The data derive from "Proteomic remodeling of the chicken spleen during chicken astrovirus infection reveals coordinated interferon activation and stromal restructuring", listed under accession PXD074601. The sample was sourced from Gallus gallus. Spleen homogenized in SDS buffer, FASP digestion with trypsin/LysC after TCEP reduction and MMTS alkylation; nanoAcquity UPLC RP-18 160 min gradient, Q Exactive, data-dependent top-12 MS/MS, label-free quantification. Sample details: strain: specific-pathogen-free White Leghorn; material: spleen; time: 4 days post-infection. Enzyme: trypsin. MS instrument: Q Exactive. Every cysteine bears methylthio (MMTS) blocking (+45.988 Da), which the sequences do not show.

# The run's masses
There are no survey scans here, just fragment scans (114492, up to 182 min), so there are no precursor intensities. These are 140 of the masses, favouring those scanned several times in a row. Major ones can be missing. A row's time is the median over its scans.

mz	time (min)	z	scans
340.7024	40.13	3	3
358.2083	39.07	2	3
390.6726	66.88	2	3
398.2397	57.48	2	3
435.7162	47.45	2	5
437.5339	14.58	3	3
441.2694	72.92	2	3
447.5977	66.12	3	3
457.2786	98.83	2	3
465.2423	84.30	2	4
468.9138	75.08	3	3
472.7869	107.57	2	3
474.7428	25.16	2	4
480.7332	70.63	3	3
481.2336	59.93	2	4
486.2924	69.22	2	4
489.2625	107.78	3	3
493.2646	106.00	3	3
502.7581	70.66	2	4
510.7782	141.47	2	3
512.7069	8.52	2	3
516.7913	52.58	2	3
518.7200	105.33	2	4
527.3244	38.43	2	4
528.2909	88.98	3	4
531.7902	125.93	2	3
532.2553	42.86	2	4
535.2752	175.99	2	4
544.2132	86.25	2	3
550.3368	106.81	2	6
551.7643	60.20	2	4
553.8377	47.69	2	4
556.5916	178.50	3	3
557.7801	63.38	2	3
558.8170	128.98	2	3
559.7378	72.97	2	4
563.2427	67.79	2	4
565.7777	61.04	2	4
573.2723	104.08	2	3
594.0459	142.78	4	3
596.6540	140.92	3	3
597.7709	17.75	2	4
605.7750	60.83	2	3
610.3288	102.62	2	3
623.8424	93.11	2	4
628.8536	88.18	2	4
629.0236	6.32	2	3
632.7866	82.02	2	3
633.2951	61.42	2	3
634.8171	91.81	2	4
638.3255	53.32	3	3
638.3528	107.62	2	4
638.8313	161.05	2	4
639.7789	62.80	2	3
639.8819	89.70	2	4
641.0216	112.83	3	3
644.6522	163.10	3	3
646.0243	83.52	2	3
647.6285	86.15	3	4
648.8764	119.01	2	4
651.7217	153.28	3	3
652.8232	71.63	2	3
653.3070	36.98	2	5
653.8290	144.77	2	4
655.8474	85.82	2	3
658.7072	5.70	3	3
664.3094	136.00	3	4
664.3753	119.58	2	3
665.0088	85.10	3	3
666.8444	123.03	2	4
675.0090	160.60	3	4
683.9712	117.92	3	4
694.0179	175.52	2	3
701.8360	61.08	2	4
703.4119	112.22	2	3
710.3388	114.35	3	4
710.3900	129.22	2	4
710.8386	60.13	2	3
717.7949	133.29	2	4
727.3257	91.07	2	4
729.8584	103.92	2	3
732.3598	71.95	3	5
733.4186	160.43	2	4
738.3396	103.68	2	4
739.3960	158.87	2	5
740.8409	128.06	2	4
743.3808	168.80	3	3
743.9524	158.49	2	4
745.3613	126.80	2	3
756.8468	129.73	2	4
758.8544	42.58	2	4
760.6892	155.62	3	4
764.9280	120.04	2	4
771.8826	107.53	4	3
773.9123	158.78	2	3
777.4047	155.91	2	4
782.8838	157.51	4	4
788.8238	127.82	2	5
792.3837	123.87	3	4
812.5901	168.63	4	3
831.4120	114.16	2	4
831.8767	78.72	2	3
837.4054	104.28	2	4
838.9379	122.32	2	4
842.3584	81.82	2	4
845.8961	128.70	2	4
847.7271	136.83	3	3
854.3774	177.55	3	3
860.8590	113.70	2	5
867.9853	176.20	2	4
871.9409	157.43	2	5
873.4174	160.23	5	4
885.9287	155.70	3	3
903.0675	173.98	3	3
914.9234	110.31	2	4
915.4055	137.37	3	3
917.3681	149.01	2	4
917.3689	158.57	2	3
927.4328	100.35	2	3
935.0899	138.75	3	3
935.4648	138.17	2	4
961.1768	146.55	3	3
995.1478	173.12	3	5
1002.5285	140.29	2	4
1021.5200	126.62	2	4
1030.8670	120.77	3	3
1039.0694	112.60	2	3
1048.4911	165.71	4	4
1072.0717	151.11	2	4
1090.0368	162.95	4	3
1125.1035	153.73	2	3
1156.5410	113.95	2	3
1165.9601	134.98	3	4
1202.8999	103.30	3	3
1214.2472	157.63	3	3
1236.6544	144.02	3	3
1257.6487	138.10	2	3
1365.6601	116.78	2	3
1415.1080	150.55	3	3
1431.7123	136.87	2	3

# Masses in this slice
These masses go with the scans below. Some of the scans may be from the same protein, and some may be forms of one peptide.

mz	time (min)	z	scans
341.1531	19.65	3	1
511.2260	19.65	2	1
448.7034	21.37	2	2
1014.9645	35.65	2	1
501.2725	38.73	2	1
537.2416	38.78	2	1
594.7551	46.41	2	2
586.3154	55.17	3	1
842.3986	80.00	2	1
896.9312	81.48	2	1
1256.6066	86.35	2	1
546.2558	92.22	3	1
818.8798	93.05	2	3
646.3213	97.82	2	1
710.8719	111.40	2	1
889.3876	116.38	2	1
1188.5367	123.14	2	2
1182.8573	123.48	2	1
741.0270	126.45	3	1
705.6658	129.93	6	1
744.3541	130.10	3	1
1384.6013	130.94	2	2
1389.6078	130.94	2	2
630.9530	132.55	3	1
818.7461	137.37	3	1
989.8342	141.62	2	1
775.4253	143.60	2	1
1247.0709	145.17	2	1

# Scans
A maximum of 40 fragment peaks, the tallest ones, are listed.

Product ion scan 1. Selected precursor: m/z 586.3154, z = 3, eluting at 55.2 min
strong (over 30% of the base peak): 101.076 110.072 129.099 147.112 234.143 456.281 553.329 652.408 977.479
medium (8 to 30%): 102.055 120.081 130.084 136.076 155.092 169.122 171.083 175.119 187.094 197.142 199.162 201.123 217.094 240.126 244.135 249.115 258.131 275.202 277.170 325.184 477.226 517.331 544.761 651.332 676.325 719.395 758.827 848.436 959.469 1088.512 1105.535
Interpretation: KDVLPVQEESDLEKK
Certainty: 0.99
Source protein: Cytoplasmic dynein 1 intermediate chain 2 (DYNC1I2, A0A8V0ZRT5)
Annotated peaks:
456.281	b4
147.112	y1
977.479	y8
553.329	b5
652.408	b6
130.084	y1-NH3
719.395	y6
1088.512	y9-NH3
102.055	imm E
848.436	y7
544.761	y9-NH3(2+)
517.331	y4
325.184	b3-H2O
651.332	y11(2+)
1105.535	y9
277.170	b5(2+)
959.469	y8-H2O

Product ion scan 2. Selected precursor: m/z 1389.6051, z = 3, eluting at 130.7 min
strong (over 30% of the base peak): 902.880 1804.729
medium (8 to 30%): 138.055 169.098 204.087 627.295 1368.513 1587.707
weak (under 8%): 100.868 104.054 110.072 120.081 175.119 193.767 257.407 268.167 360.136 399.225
Interpretation: LGLGIDEDDTAAEEASPAVTEEM(ox)PPLEGDDDTSRMEEVD at M+2
Certainty: 0.35
Runners-up: LGLGIDEDDTAAEEASP(ox)AVTEEMPPLEGDDDTSRMEEVD at M+2 (0.25); other (0.40)
These differ only in where the modification sits.
Source protein: Heat shock protein HSP 90-alpha (HSP90AA1, P11501), if the peptide is right
Annotated peaks, assuming the first:
902.880	y16(2+)
1804.729	y16
1587.707	b16
1368.513	y12
627.295	PAVTEE internal
169.098	PA internal
399.225	LGID internal
268.167	PAV internal
104.054	imm M

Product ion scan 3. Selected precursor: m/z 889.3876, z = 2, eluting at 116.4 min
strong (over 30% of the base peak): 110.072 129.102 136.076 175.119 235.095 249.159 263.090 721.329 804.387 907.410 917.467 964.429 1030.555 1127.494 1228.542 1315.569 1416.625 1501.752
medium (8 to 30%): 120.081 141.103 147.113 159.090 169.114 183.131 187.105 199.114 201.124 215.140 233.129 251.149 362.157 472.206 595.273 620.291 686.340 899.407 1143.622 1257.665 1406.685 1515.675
Interpretation: CIVTSTYGWTANMER
Certainty: 0.99
Source protein: Heat shock protein HSP 90-alpha (HSP90AA1, P11501) (or a close relative)
Annotated peaks:
964.429	y8
235.095	a2
263.090	b2
136.076	imm Y
1127.494	y9
1416.625	y12
1315.569	y11
721.329	y6
175.119	y1
907.410	y7
1228.542	y10
1515.675	y13
201.124	VT internal
159.090	imm W
362.157	b3

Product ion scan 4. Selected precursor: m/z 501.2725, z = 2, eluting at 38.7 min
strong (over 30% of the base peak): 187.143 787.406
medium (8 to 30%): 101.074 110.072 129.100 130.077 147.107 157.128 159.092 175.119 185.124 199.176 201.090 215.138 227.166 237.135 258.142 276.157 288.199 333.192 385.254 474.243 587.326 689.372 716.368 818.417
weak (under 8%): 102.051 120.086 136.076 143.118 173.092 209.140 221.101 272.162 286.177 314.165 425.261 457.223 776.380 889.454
Interpretation: TLAEINANR
Certainty: 0.99
Source protein: Cytoplasmic dynein 1 intermediate chain 2 (DYNC1I2, A0A8V0ZRT5)
Annotated peaks:
187.143	a2
787.406	y7
215.138	b2
175.119	y1
587.326	y5
716.368	y6
474.243	y4
286.177	b3

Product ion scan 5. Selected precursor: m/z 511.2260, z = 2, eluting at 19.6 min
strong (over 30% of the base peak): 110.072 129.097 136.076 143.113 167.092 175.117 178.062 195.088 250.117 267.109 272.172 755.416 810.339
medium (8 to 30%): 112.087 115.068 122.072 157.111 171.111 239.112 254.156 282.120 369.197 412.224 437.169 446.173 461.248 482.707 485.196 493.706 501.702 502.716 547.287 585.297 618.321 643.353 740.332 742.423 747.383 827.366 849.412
Interpretation: GHSCYRPR
Certainty: 0.99
Source protein: Small ribosomal subunit protein eS6 (RPS6, P47838)
Annotated peaks:
195.088	b2
110.072	imm H
167.092	a2
810.339	y6-NH3
136.076	imm Y
272.172	y2
175.117	y1
827.366	y6
502.716	prec-NH3(2+)
282.120	b3
112.087	imm R-NH3
740.332	y5

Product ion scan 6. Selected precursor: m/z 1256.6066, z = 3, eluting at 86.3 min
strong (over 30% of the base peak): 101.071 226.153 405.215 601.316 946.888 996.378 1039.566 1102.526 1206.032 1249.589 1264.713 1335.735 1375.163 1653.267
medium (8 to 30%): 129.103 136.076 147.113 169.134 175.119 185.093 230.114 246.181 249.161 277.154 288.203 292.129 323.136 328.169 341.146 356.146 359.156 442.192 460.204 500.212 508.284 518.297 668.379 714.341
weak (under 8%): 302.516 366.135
Interpretation: ETQTPVMTQPKEDEEEEDDVVAPKPLVEPEEVK at M+3
Certainty: 0.90
Source protein: Cytoplasmic dynein 1 intermediate chain 2 (DYNC1I2, A0A8V0ZRT5)
Annotated peaks:
1264.713	y11
1375.163	y24(2+)
1249.589	prec-H2O(3+)
1039.566	y9
601.316	y5
226.153	PK internal
101.071	imm Q
129.103	y1-H2O
442.192	b4-H2O
668.379	y12(2+)
460.204	b4
341.146	b3-H2O
359.156	b3
246.181	y2
356.146	EPE internal
147.113	y1
230.114	TQ internal
328.169	PVM internal

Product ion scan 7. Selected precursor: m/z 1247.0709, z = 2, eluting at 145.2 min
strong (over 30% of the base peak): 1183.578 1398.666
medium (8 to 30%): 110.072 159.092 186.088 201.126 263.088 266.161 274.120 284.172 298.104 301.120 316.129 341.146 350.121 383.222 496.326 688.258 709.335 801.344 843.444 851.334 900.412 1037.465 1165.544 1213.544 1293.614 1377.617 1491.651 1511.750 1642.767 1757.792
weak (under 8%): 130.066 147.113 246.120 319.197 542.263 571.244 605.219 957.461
Interpretation: ICSWSLDMLSQPQDSMELVHK
Certainty: 0.99
Source protein: Cytoplasmic dynein 1 intermediate chain 2 (DYNC1I2, A0A8V0ZRT5)
Annotated peaks:
1183.578	y10
1398.666	y12
159.092	imm W
1511.750	y13
284.172	y2
1757.792	y15
1642.767	y14
1293.614	y11-H2O
843.444	y7
110.072	imm H
851.334	b7
688.258	PQDSME internal
341.146	PQD internal
274.120	SW internal
350.121	b3
1165.544	y10-H2O
266.161	y2-H2O
496.326	y4
263.088	b2
605.219	b5-H2O
147.113	y1

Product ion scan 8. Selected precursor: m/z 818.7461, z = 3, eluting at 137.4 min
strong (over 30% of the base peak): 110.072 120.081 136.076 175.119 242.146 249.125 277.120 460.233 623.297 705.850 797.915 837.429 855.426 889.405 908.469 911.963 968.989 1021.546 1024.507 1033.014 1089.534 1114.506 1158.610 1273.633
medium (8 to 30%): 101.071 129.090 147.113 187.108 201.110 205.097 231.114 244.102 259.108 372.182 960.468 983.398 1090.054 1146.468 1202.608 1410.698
Interpretation: EFLQNLDALHDHLATIYPGMR
Certainty: 0.99
Source protein: Guanylate cyclase soluble subunit beta-1 (GUCY1B3, A0A8V0XVV3)
Annotated peaks:
249.125	a2
1024.507	y18-NH3(2+)
968.989	y17(2+)
136.076	imm Y
908.469	y8
120.081	imm F
277.120	b2
855.426	y15(2+)
911.963	y16(2+)
110.072	imm H
1021.546	y9
797.915	y14(2+)
1158.610	y10
837.429	y7
460.233	y4
705.850	y12(2+)
623.297	y5
1033.014	y18(2+)
1273.633	y11
175.119	y1
960.468	y17-NH3(2+)
1410.698	y12
101.071	imm Q
259.108	b2-H2O

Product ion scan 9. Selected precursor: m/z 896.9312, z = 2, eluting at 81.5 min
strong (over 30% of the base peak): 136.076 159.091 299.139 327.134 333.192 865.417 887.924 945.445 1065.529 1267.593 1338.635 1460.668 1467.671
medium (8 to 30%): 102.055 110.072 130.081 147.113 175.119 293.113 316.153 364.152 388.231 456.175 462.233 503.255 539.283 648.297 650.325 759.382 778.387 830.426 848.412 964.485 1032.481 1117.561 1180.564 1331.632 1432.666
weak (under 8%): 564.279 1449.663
Interpretation: RMATEVAADSLGEEWK
Certainty: 0.99
Source protein: Small ribosomal subunit protein eS6 (RPS6, P47838)
Annotated peaks:
1460.668	b14
159.091	imm W
333.192	y2
945.445	b9
887.924	prec-H2O(2+)
147.113	y1
848.412	y7
1331.632	b13
1432.666	a14
1032.481	b10
648.297	y5
759.382	b7
462.233	y3
830.426	b8
316.153	DSL internal
102.055	imm E
564.279	b11-H2O(2+)

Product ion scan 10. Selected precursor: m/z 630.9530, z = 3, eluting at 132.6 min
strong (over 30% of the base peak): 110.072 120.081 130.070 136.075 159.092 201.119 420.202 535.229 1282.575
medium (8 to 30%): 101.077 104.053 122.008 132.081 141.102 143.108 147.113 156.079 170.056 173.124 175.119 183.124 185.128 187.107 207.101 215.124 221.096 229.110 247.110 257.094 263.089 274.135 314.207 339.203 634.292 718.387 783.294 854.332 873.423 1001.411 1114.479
Interpretation: WSPTHPALFACVDGMGR
Certainty: 0.99
Source protein: Cytoplasmic dynein 1 intermediate chain 2 (DYNC1I2, A0A8V0ZRT5)
Annotated peaks:
120.081	imm F
159.092	imm W
110.072	imm H
1282.575	y12
420.202	y4
535.229	y5
783.294	y7
175.119	y1
854.332	y8
104.053	imm M
634.292	y6
185.128	AL internal
1114.479	y10

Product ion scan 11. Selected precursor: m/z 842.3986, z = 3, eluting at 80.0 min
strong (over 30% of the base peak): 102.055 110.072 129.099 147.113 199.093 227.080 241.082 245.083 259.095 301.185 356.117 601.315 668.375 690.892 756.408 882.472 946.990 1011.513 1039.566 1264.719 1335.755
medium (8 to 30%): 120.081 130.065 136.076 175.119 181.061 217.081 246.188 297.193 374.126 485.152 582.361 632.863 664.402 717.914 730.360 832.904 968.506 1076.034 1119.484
Interpretation: EDEEEEDDVVAPKPLVEPEEVK at M+1
Certainty: 0.98
Source protein: Cytoplasmic dynein 1 intermediate chain 2 (DYNC1I2, A0A8V0ZRT5)
Annotated peaks:
1039.566	y9
1264.719	y11
102.055	a1
601.315	y5
1011.513	y18(2+)
946.990	y17(2+)
882.472	y16(2+)
1335.755	y12
147.113	y1
668.375	y12(2+)
217.081	a2
717.914	y13(2+)
374.126	b3
1076.034	y19(2+)
297.193	APK internal
730.360	y6
664.402	PKPLVE internal
632.863	y11(2+)
485.152	b4-H2O

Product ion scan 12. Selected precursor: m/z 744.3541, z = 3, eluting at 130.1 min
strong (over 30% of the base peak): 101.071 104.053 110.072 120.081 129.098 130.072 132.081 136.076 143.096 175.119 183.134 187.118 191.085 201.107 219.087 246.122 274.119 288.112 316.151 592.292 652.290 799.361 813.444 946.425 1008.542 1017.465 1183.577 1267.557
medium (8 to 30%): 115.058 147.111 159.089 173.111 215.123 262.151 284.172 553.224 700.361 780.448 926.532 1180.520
Compared with scan 7, this peptide measures about 262.09 Da lighter. Shared peaks include that scan's y1, y2 and y10.
Interpretation: SWSLDMLSQPQDSMELVHK
Certainty: 0.60
Runners-up: other (0.40)
Source protein: Cytoplasmic dynein 1 intermediate chain 2 (DYNC1I2, A0A8V0ZRT5), if the peptide is right
Annotated peaks:
1183.577	y10
246.122	a2
104.053	imm M
274.119	b2
316.151	SLD internal
110.072	imm H
592.292	y10(2+)
101.071	imm Q
147.111	y1
284.172	y2
159.089	imm W

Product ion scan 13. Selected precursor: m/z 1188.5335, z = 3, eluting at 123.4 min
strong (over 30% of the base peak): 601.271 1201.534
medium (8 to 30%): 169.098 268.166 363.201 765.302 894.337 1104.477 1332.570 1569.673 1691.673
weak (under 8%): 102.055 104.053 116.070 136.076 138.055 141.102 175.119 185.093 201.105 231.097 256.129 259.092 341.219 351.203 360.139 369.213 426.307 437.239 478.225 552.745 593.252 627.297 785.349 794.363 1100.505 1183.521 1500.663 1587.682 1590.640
Interpretation: LGLGIDEDDTAAEEASP(ox)AVTEEMPPLEGDDDTSR at M+2
Certainty: 0.90
Source protein: Heat shock protein HSP 90-alpha (HSP90AA1, P11501)
Annotated peaks:
1201.534	y11
601.271	y11(2+)
765.302	y7
1104.477	y10
1332.570	y12
363.201	y3
894.337	y8
1569.673	b16-H2O
360.139	TEE internal
1587.682	b16
552.745	y10(2+)
593.252	y5
231.097	TE internal
1183.521	y11-H2O
1500.663	b15
1590.640	y14
1100.505	b11
437.239	PPLE internal
259.092	EE internal
478.225	y4
175.119	y1
341.219	b4
185.093	P(ox)A internal
104.053	imm M
102.055	imm E

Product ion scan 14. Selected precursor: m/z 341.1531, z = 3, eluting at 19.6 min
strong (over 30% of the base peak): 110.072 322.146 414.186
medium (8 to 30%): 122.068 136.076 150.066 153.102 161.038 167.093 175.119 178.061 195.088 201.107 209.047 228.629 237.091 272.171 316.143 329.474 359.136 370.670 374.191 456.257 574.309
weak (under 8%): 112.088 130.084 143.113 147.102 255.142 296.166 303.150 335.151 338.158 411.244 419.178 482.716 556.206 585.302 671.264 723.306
Same neutral mass as scan 5, in a different charge state and at about the same time. Recurring here: scan 5's b2, y1 and y2.
Interpretation: GHSCYRPR
Certainty: 0.99
Source protein: Small ribosomal subunit protein eS6 (RPS6, P47838)
Annotated peaks:
414.186	y6(2+)
110.072	imm H
322.146	y7(3+)
167.093	a2
195.088	b2
272.171	y2
136.076	imm Y
175.119	y1
574.309	y4-NH3
370.670	y5(2+)
411.244	y3-NH3
112.088	imm R-NH3
335.151	prec-H2O(3+)
723.306	y5-NH3
482.716	y7(2+)

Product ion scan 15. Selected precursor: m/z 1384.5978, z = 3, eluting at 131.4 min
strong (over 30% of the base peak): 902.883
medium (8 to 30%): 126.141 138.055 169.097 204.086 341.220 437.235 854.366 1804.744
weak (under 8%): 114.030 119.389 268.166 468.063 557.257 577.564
Interpretation: LGLGIDEDDTAAEEASPAVTEEMPPLEGDDDTSRMEEVD at M+3
Certainty: 0.60
Runners-up: other (0.40)
Source protein: Heat shock protein HSP 90-alpha (HSP90AA1, P11501), if the peptide is right
Annotated peaks:
902.883	y16(2+)
1804.744	y16
169.097	PA internal
854.366	y15(2+)
341.220	b4
268.166	PAV internal

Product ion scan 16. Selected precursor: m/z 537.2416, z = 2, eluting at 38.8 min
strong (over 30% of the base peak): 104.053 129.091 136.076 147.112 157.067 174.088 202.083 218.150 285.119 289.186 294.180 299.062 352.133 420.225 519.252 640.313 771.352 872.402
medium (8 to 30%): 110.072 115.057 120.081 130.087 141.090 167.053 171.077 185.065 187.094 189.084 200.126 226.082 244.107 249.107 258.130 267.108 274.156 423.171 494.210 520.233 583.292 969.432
Interpretation: NSTMGYMAAK
Certainty: 0.99
Source protein: Heat shock protein HSP 90-alpha (HSP90AA1, P11501)
Annotated peaks:
640.313	y6
174.088	a2
202.083	b2
147.112	y1
771.352	y7
136.076	imm Y
289.186	y3
104.053	imm M
420.225	y4
872.402	y8
352.133	MGY internal
218.150	y2
285.119	b3-H2O
130.087	y1-NH3
423.171	GYMA internal
583.292	y5

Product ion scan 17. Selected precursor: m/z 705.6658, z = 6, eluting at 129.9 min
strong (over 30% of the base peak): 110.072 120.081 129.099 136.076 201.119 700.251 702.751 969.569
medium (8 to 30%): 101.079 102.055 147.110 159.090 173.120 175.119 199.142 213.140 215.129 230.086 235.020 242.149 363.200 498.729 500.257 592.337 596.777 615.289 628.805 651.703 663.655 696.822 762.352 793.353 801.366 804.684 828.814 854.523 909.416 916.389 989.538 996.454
Interpretation: KEEEEEAAPHELTEEEKQQILHSEEFLSFFDHSTR
Certainty: 0.90
Source protein: Cytoplasmic dynein 1 intermediate chain 2 (DYNC1I2, A0A8V0ZRT5)
Annotated peaks:
120.081	imm F
110.072	imm H
102.055	imm E
762.352	y6
500.257	y4
996.454	y8
615.289	y5
175.119	y1
696.822	b12(2+)
909.416	y7
628.805	y10(2+)
363.200	y3
498.729	y8(2+)
801.366	y13(2+)
916.389	b8

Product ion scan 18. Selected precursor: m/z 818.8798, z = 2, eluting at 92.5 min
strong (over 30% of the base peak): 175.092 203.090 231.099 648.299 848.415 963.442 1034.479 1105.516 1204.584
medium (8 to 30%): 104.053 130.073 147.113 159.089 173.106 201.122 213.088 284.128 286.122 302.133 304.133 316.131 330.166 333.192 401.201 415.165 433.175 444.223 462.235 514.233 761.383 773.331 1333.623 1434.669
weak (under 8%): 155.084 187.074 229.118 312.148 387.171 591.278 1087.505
Compared with scan 9, this peptide measures about 156.10 Da lighter. The peaks in common include scan 9's y1, y2, y3, y5 and y7.
Interpretation: MATEVAADSLGEEWK
Certainty: 0.99
Source protein: Small ribosomal subunit protein eS6 (RPS6, P47838)
Annotated peaks:
1105.516	y10
1034.479	y9
231.099	TE internal
1204.584	y11
848.415	y7
648.299	y5
963.442	y8
175.092	a2
333.192	y2
415.165	b4-H2O
304.133	b3
286.122	b3-H2O
104.053	imm M
433.175	b4
330.166	TEV internal
462.235	y3
401.201	ATEV internal
1333.623	y12
761.383	y6
213.088	TE-H2O internal
444.223	y3-H2O
514.233	b5-H2O
1434.669	y13
302.133	ATE internal
201.122	SL internal
159.089	imm W
147.113	y1
316.131	EW internal
591.278	y4
1087.505	y10-H2O
229.118	EV internal

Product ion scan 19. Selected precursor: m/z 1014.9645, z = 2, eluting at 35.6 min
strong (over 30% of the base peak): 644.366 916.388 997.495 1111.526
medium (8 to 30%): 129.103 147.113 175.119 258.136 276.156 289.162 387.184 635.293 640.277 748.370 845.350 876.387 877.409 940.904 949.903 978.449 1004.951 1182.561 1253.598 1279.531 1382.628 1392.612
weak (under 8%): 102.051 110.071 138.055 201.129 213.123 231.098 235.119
Interpretation: KEEEEEAAPHELTEEEK at M+2
Certainty: 0.99
Source protein: Cytoplasmic dynein 1 intermediate chain 2 (DYNC1I2, A0A8V0ZRT5)
Annotated peaks:
1111.526	y9
916.388	b8
1004.951	prec-H2O(2+)
129.103	y1-H2O
1182.561	y10
1253.598	y11
940.904	b16(2+)
635.293	y5
387.184	b3
748.370	y6
877.409	y7
949.903	y16(2+)
845.350	b7
876.387	b15(2+)
276.156	y2
1392.612	b12
1382.628	y12
640.277	b11(2+)
1279.531	b11
147.113	y1
235.119	PH internal
231.098	TE internal
110.071	imm H

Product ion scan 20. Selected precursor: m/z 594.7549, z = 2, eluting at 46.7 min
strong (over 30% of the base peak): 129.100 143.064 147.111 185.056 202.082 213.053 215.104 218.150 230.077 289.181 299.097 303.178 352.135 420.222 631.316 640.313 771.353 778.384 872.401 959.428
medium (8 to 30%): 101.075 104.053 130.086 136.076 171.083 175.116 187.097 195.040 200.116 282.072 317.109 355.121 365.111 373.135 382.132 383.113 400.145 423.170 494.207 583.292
Compared with scan 16, the neutral mass is about 115.03 Da heavier. Shared peaks include scan 16's y1, y2, y5, y6, y7 and y8. Shifted by that mass: that scan's b2 to 317.109 (b3 here).
Interpretation: DNSTMGYMAAK
Certainty: 0.99
Source protein: Heat shock protein HSP 90-alpha (HSP90AA1, P11501)
Annotated peaks:
230.077	b2
640.313	y6
771.353	y7
218.150	y2
147.111	y1
352.135	MGY internal
213.053	b2-NH3
959.428	y9
872.401	y8
299.097	b3-H2O
202.082	a2
104.053	imm M
423.170	GYMA internal
400.145	b4-H2O
130.086	y1-NH3
136.076	imm Y
583.292	y5
317.109	b3

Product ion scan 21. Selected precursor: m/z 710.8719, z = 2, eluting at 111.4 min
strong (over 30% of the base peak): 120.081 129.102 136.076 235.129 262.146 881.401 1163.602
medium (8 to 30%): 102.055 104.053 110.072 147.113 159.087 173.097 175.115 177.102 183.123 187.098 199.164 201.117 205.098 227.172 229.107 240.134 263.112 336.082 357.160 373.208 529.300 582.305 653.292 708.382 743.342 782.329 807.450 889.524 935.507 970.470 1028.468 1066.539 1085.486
Interpretation: KEPMQVWFLSR
Certainty: 0.99
Source protein: Guanylate cyclase soluble subunit beta-1 (GUCY1B3, A0A8V0XVV3)
Annotated peaks:
1163.602	y9
120.081	imm F
708.382	y5
175.115	y1
935.507	y7
240.134	b2-H2O
807.450	y6
357.160	PMQ internal
582.305	y9(2+)
1066.539	y8
102.055	imm E
104.053	imm M

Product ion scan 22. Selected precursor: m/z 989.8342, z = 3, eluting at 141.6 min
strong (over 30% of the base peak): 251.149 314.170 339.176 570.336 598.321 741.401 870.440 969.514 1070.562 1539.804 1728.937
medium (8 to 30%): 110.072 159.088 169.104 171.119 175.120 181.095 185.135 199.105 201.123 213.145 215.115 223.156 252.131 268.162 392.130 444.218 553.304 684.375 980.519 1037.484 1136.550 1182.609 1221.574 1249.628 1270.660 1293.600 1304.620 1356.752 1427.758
Interpretation: LDLWNLNNDTEVPTASITVEGNPALNR at M+1
Certainty: 0.85
Runners-up: other (0.15)
Source protein: Cytoplasmic dynein 1 intermediate chain 2 (DYNC1I2, A0A8V0ZRT5)
Annotated peaks:
1070.562	y10
741.401	y7
870.440	y8
969.514	y9
570.336	y5
1539.804	y15
175.120	y1
553.304	y5-NH3
1270.660	y12
201.123	a2
684.375	y6
1304.620	y24-NH3(2+)

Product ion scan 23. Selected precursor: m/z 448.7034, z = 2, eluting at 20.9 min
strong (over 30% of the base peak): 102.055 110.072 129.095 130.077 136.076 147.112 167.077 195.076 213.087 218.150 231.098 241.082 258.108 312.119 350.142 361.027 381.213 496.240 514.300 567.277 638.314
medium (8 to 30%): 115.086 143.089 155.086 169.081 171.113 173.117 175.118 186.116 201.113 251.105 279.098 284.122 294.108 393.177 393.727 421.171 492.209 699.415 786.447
Interpretation: EEAADYAK
Certainty: 0.99
Source protein: Small ribosomal subunit protein eS6 (RPS6, P47838)
Annotated peaks:
638.314	y6
567.277	y5
496.240	y4
218.150	y2
147.112	y1
241.082	b2-H2O
381.213	y3
231.098	a2
258.108	AAD internal
312.119	b3-H2O
102.055	a1
136.076	imm Y
421.171	AADY internal
279.098	DY internal

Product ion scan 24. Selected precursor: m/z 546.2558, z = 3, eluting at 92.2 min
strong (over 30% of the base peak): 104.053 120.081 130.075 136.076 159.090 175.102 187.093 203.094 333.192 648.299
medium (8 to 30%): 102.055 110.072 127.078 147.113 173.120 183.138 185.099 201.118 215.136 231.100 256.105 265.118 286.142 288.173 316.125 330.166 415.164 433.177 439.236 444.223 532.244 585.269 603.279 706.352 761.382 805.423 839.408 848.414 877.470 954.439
The same neutral mass as scan 18, in a different charge state and at about the same time. Recurring here: scan 18's b4, y1, y2, y5, y6 and y7.
Interpretation: MATEVAADSLGEEWK
Certainty: 0.99
Source protein: Small ribosomal subunit protein eS6 (RPS6, P47838)
Annotated peaks:
648.299	y5
159.090	imm W
333.192	y2
104.053	imm M
147.113	y1
102.055	imm E
761.382	y6
848.414	y7
433.177	b4
532.244	b5
603.279	b6
444.223	y3-H2O
585.269	b6-H2O
330.166	TEV internal
415.164	b4-H2O

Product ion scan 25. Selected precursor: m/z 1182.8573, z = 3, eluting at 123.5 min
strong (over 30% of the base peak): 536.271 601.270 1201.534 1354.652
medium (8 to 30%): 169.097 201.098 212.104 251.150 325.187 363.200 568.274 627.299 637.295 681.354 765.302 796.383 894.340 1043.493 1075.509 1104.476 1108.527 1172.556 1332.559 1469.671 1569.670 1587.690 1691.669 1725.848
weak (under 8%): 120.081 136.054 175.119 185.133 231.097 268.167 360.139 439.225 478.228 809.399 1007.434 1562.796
Interpretation: LGLGIDEDDTAAEEASPAVTEEMPPLEGDDDTSR at M+1
Certainty: 0.90
Source protein: Heat shock protein HSP 90-alpha (HSP90AA1, P11501)
Annotated peaks:
1201.534	y11
601.270	y11(2+)
1104.476	y10
765.302	y7
169.097	PA internal
1332.559	y12
894.340	y8
1587.690	b16
363.200	y3
627.299	PAVTEE internal
1569.670	b16-H2O
268.167	PAV internal
175.119	y1
360.139	TEE internal
231.097	TE internal
478.228	y4
1007.434	y9

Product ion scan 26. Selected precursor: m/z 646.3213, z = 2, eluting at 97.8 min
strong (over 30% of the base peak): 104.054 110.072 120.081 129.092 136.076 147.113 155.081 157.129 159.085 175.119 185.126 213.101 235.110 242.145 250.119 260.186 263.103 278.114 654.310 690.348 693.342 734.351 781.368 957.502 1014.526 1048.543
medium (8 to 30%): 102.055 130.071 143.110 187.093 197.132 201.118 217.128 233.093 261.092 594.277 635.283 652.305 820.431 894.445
Interpretation: NYGPAVWEDIK
Certainty: 0.90
Source protein: Guanylate cyclase soluble subunit beta-1 (GUCY1B3, A0A8V0XVV3)
Annotated peaks:
136.076	imm Y
250.119	a2
1014.526	y9
690.348	y5
147.113	y1
278.114	b2
957.502	y8
102.055	imm E

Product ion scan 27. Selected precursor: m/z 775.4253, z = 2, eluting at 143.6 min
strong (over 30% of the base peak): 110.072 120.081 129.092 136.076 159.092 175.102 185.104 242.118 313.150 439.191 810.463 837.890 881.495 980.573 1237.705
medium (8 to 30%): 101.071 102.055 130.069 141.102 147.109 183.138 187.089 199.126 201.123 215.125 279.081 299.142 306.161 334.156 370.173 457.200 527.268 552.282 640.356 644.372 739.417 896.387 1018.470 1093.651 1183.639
Interpretation: (ac)-AAGAGSLVAAVLAHSGR
Certainty: 0.99
Source protein: ZW10 protein (zw10, Q9PU43)
Annotated peaks:
881.495	y9
242.118	b3
110.072	imm H
980.573	y10
313.150	b4
1237.705	y13
439.191	b6-H2O
810.463	y8
640.356	y6
201.123	SL internal
370.173	b5
1093.651	y11
552.282	b7-H2O
739.417	y7
457.200	b6
527.268	y5

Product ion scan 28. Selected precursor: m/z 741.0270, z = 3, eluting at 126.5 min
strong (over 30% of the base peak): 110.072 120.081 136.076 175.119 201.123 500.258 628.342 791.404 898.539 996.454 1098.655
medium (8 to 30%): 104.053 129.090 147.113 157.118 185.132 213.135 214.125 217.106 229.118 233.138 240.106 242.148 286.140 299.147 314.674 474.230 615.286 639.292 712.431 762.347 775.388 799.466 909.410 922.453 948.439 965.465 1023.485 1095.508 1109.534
Compared with scan 17, the neutral mass is about 2007.89 Da lighter. The peaks in common include that scan's y1, y4, y5, y6, y7 and y8.
Interpretation: QQILHSEEFLSFFDHSTR
Certainty: 0.90
Source protein: Cytoplasmic dynein 1 intermediate chain 2 (DYNC1I2, A0A8V0ZRT5)
Annotated peaks:
120.081	imm F
175.119	y1
996.454	y8
110.072	imm H
500.258	y4
762.347	y6
909.410	y7
948.439	b8-NH3
1095.508	b9-NH3
474.230	b8-H2O(2+)
615.286	y5
1109.534	y9
965.465	b8
Probably mixed in: GDIVTVVSPVLLDR, charge 2, m/z 741.93; its peaks: b3 286.140, y6 712.431, y7 799.466, y8 898.539, y10 1098.655

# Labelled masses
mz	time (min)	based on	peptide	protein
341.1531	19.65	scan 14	GHSCYRPR	RPS6
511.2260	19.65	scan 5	GHSCYRPR	RPS6
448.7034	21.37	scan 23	EEAADYAK	RPS6
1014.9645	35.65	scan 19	KEEEEEAAPHELTEEEK at M+2	DYNC1I2
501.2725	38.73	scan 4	TLAEINANR	DYNC1I2
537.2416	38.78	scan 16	NSTMGYMAAK	HSP90AA1
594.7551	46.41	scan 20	DNSTMGYMAAK	HSP90AA1
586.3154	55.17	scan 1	KDVLPVQEESDLEKK	DYNC1I2
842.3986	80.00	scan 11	EDEEEEDDVVAPKPLVEPEEVK at M+1	DYNC1I2
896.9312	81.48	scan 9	RMATEVAADSLGEEWK	RPS6
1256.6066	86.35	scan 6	ETQTPVMTQPKEDEEEEDDVVAPKPLVEPEEVK at M+3	DYNC1I2
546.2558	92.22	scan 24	MATEVAADSLGEEWK	RPS6
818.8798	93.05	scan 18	MATEVAADSLGEEWK	RPS6
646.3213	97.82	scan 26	NYGPAVWEDIK	GUCY1B3
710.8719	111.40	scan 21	KEPMQVWFLSR	GUCY1B3
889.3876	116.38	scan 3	CIVTSTYGWTANMER	HSP90AA1 (or a close relative)
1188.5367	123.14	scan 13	LGLGIDEDDTAAEEASP(ox)AVTEEMPPLEGDDDTSR at M+2	HSP90AA1
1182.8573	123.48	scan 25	LGLGIDEDDTAAEEASPAVTEEMPPLEGDDDTSR at M+1	HSP90AA1
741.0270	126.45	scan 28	QQILHSEEFLSFFDHSTR	DYNC1I2
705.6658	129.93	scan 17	KEEEEEAAPHELTEEEKQQILHSEEFLSFFDHSTR	DYNC1I2
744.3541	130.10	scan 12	SWSLDMLSQPQDSMELVHK (uncertain)	DYNC1I2, if the peptide is right
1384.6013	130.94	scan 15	LGLGIDEDDTAAEEASPAVTEEMPPLEGDDDTSRMEEVD at M+3 (uncertain)	HSP90AA1, if the peptide is right
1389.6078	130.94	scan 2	LGLGIDEDDTAAEEASPAVTEEM(ox)PPLEGDDDTSRMEEVD at M+2 (only a guess)	HSP90AA1, if the peptide is right
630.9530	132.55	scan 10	WSPTHPALFACVDGMGR	DYNC1I2
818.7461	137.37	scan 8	EFLQNLDALHDHLATIYPGMR	GUCY1B3
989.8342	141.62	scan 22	LDLWNLNNDTEVPTASITVEGNPALNR at M+1	DYNC1I2
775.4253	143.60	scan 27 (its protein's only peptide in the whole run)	(ac)-AAGAGSLVAAVLAHSGR	zw10 (rests on one peptide)
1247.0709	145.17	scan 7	ICSWSLDMLSQPQDSMELVHK	DYNC1I2

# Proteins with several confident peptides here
- Scans 1, 4, 6, 7, 10, 11, 17, 19, 22 and 28: 10 peptides of Cytoplasmic dynein 1 intermediate chain 2 (DYNC1I2, A0A8V0ZRT5). These scans cover residues 41-55, 170-202, 206-240, 416-436, 541-584 and 626-634 of its 647 residues. Scan 12 may belong here too.
- Scans 3, 13, 16, 20 and 25: 4 peptides of Heat shock protein HSP 90-alpha (HSP90AA1, P11501). These scans cover residues 594-608, 617-627 and 690-723 of its 728 residues. 1 of the peptides could also come from a close relative. Scans 2 and 15 may belong here too.
- Scans 5, 9, 14, 18, 23 and 24: 4 peptides of Small ribosomal subunit protein eS6 (RPS6, P47838). These scans cover residues 31-46, 80-87 and 204-211 of its 249 residues.
- Scans 8, 21 and 26: 3 peptides of Guanylate cyclase soluble subunit beta-1 (GUCY1B3, A0A8V0XVV3). These scans cover residues 16-26, 96-116 and 596-606 of its 616 residues.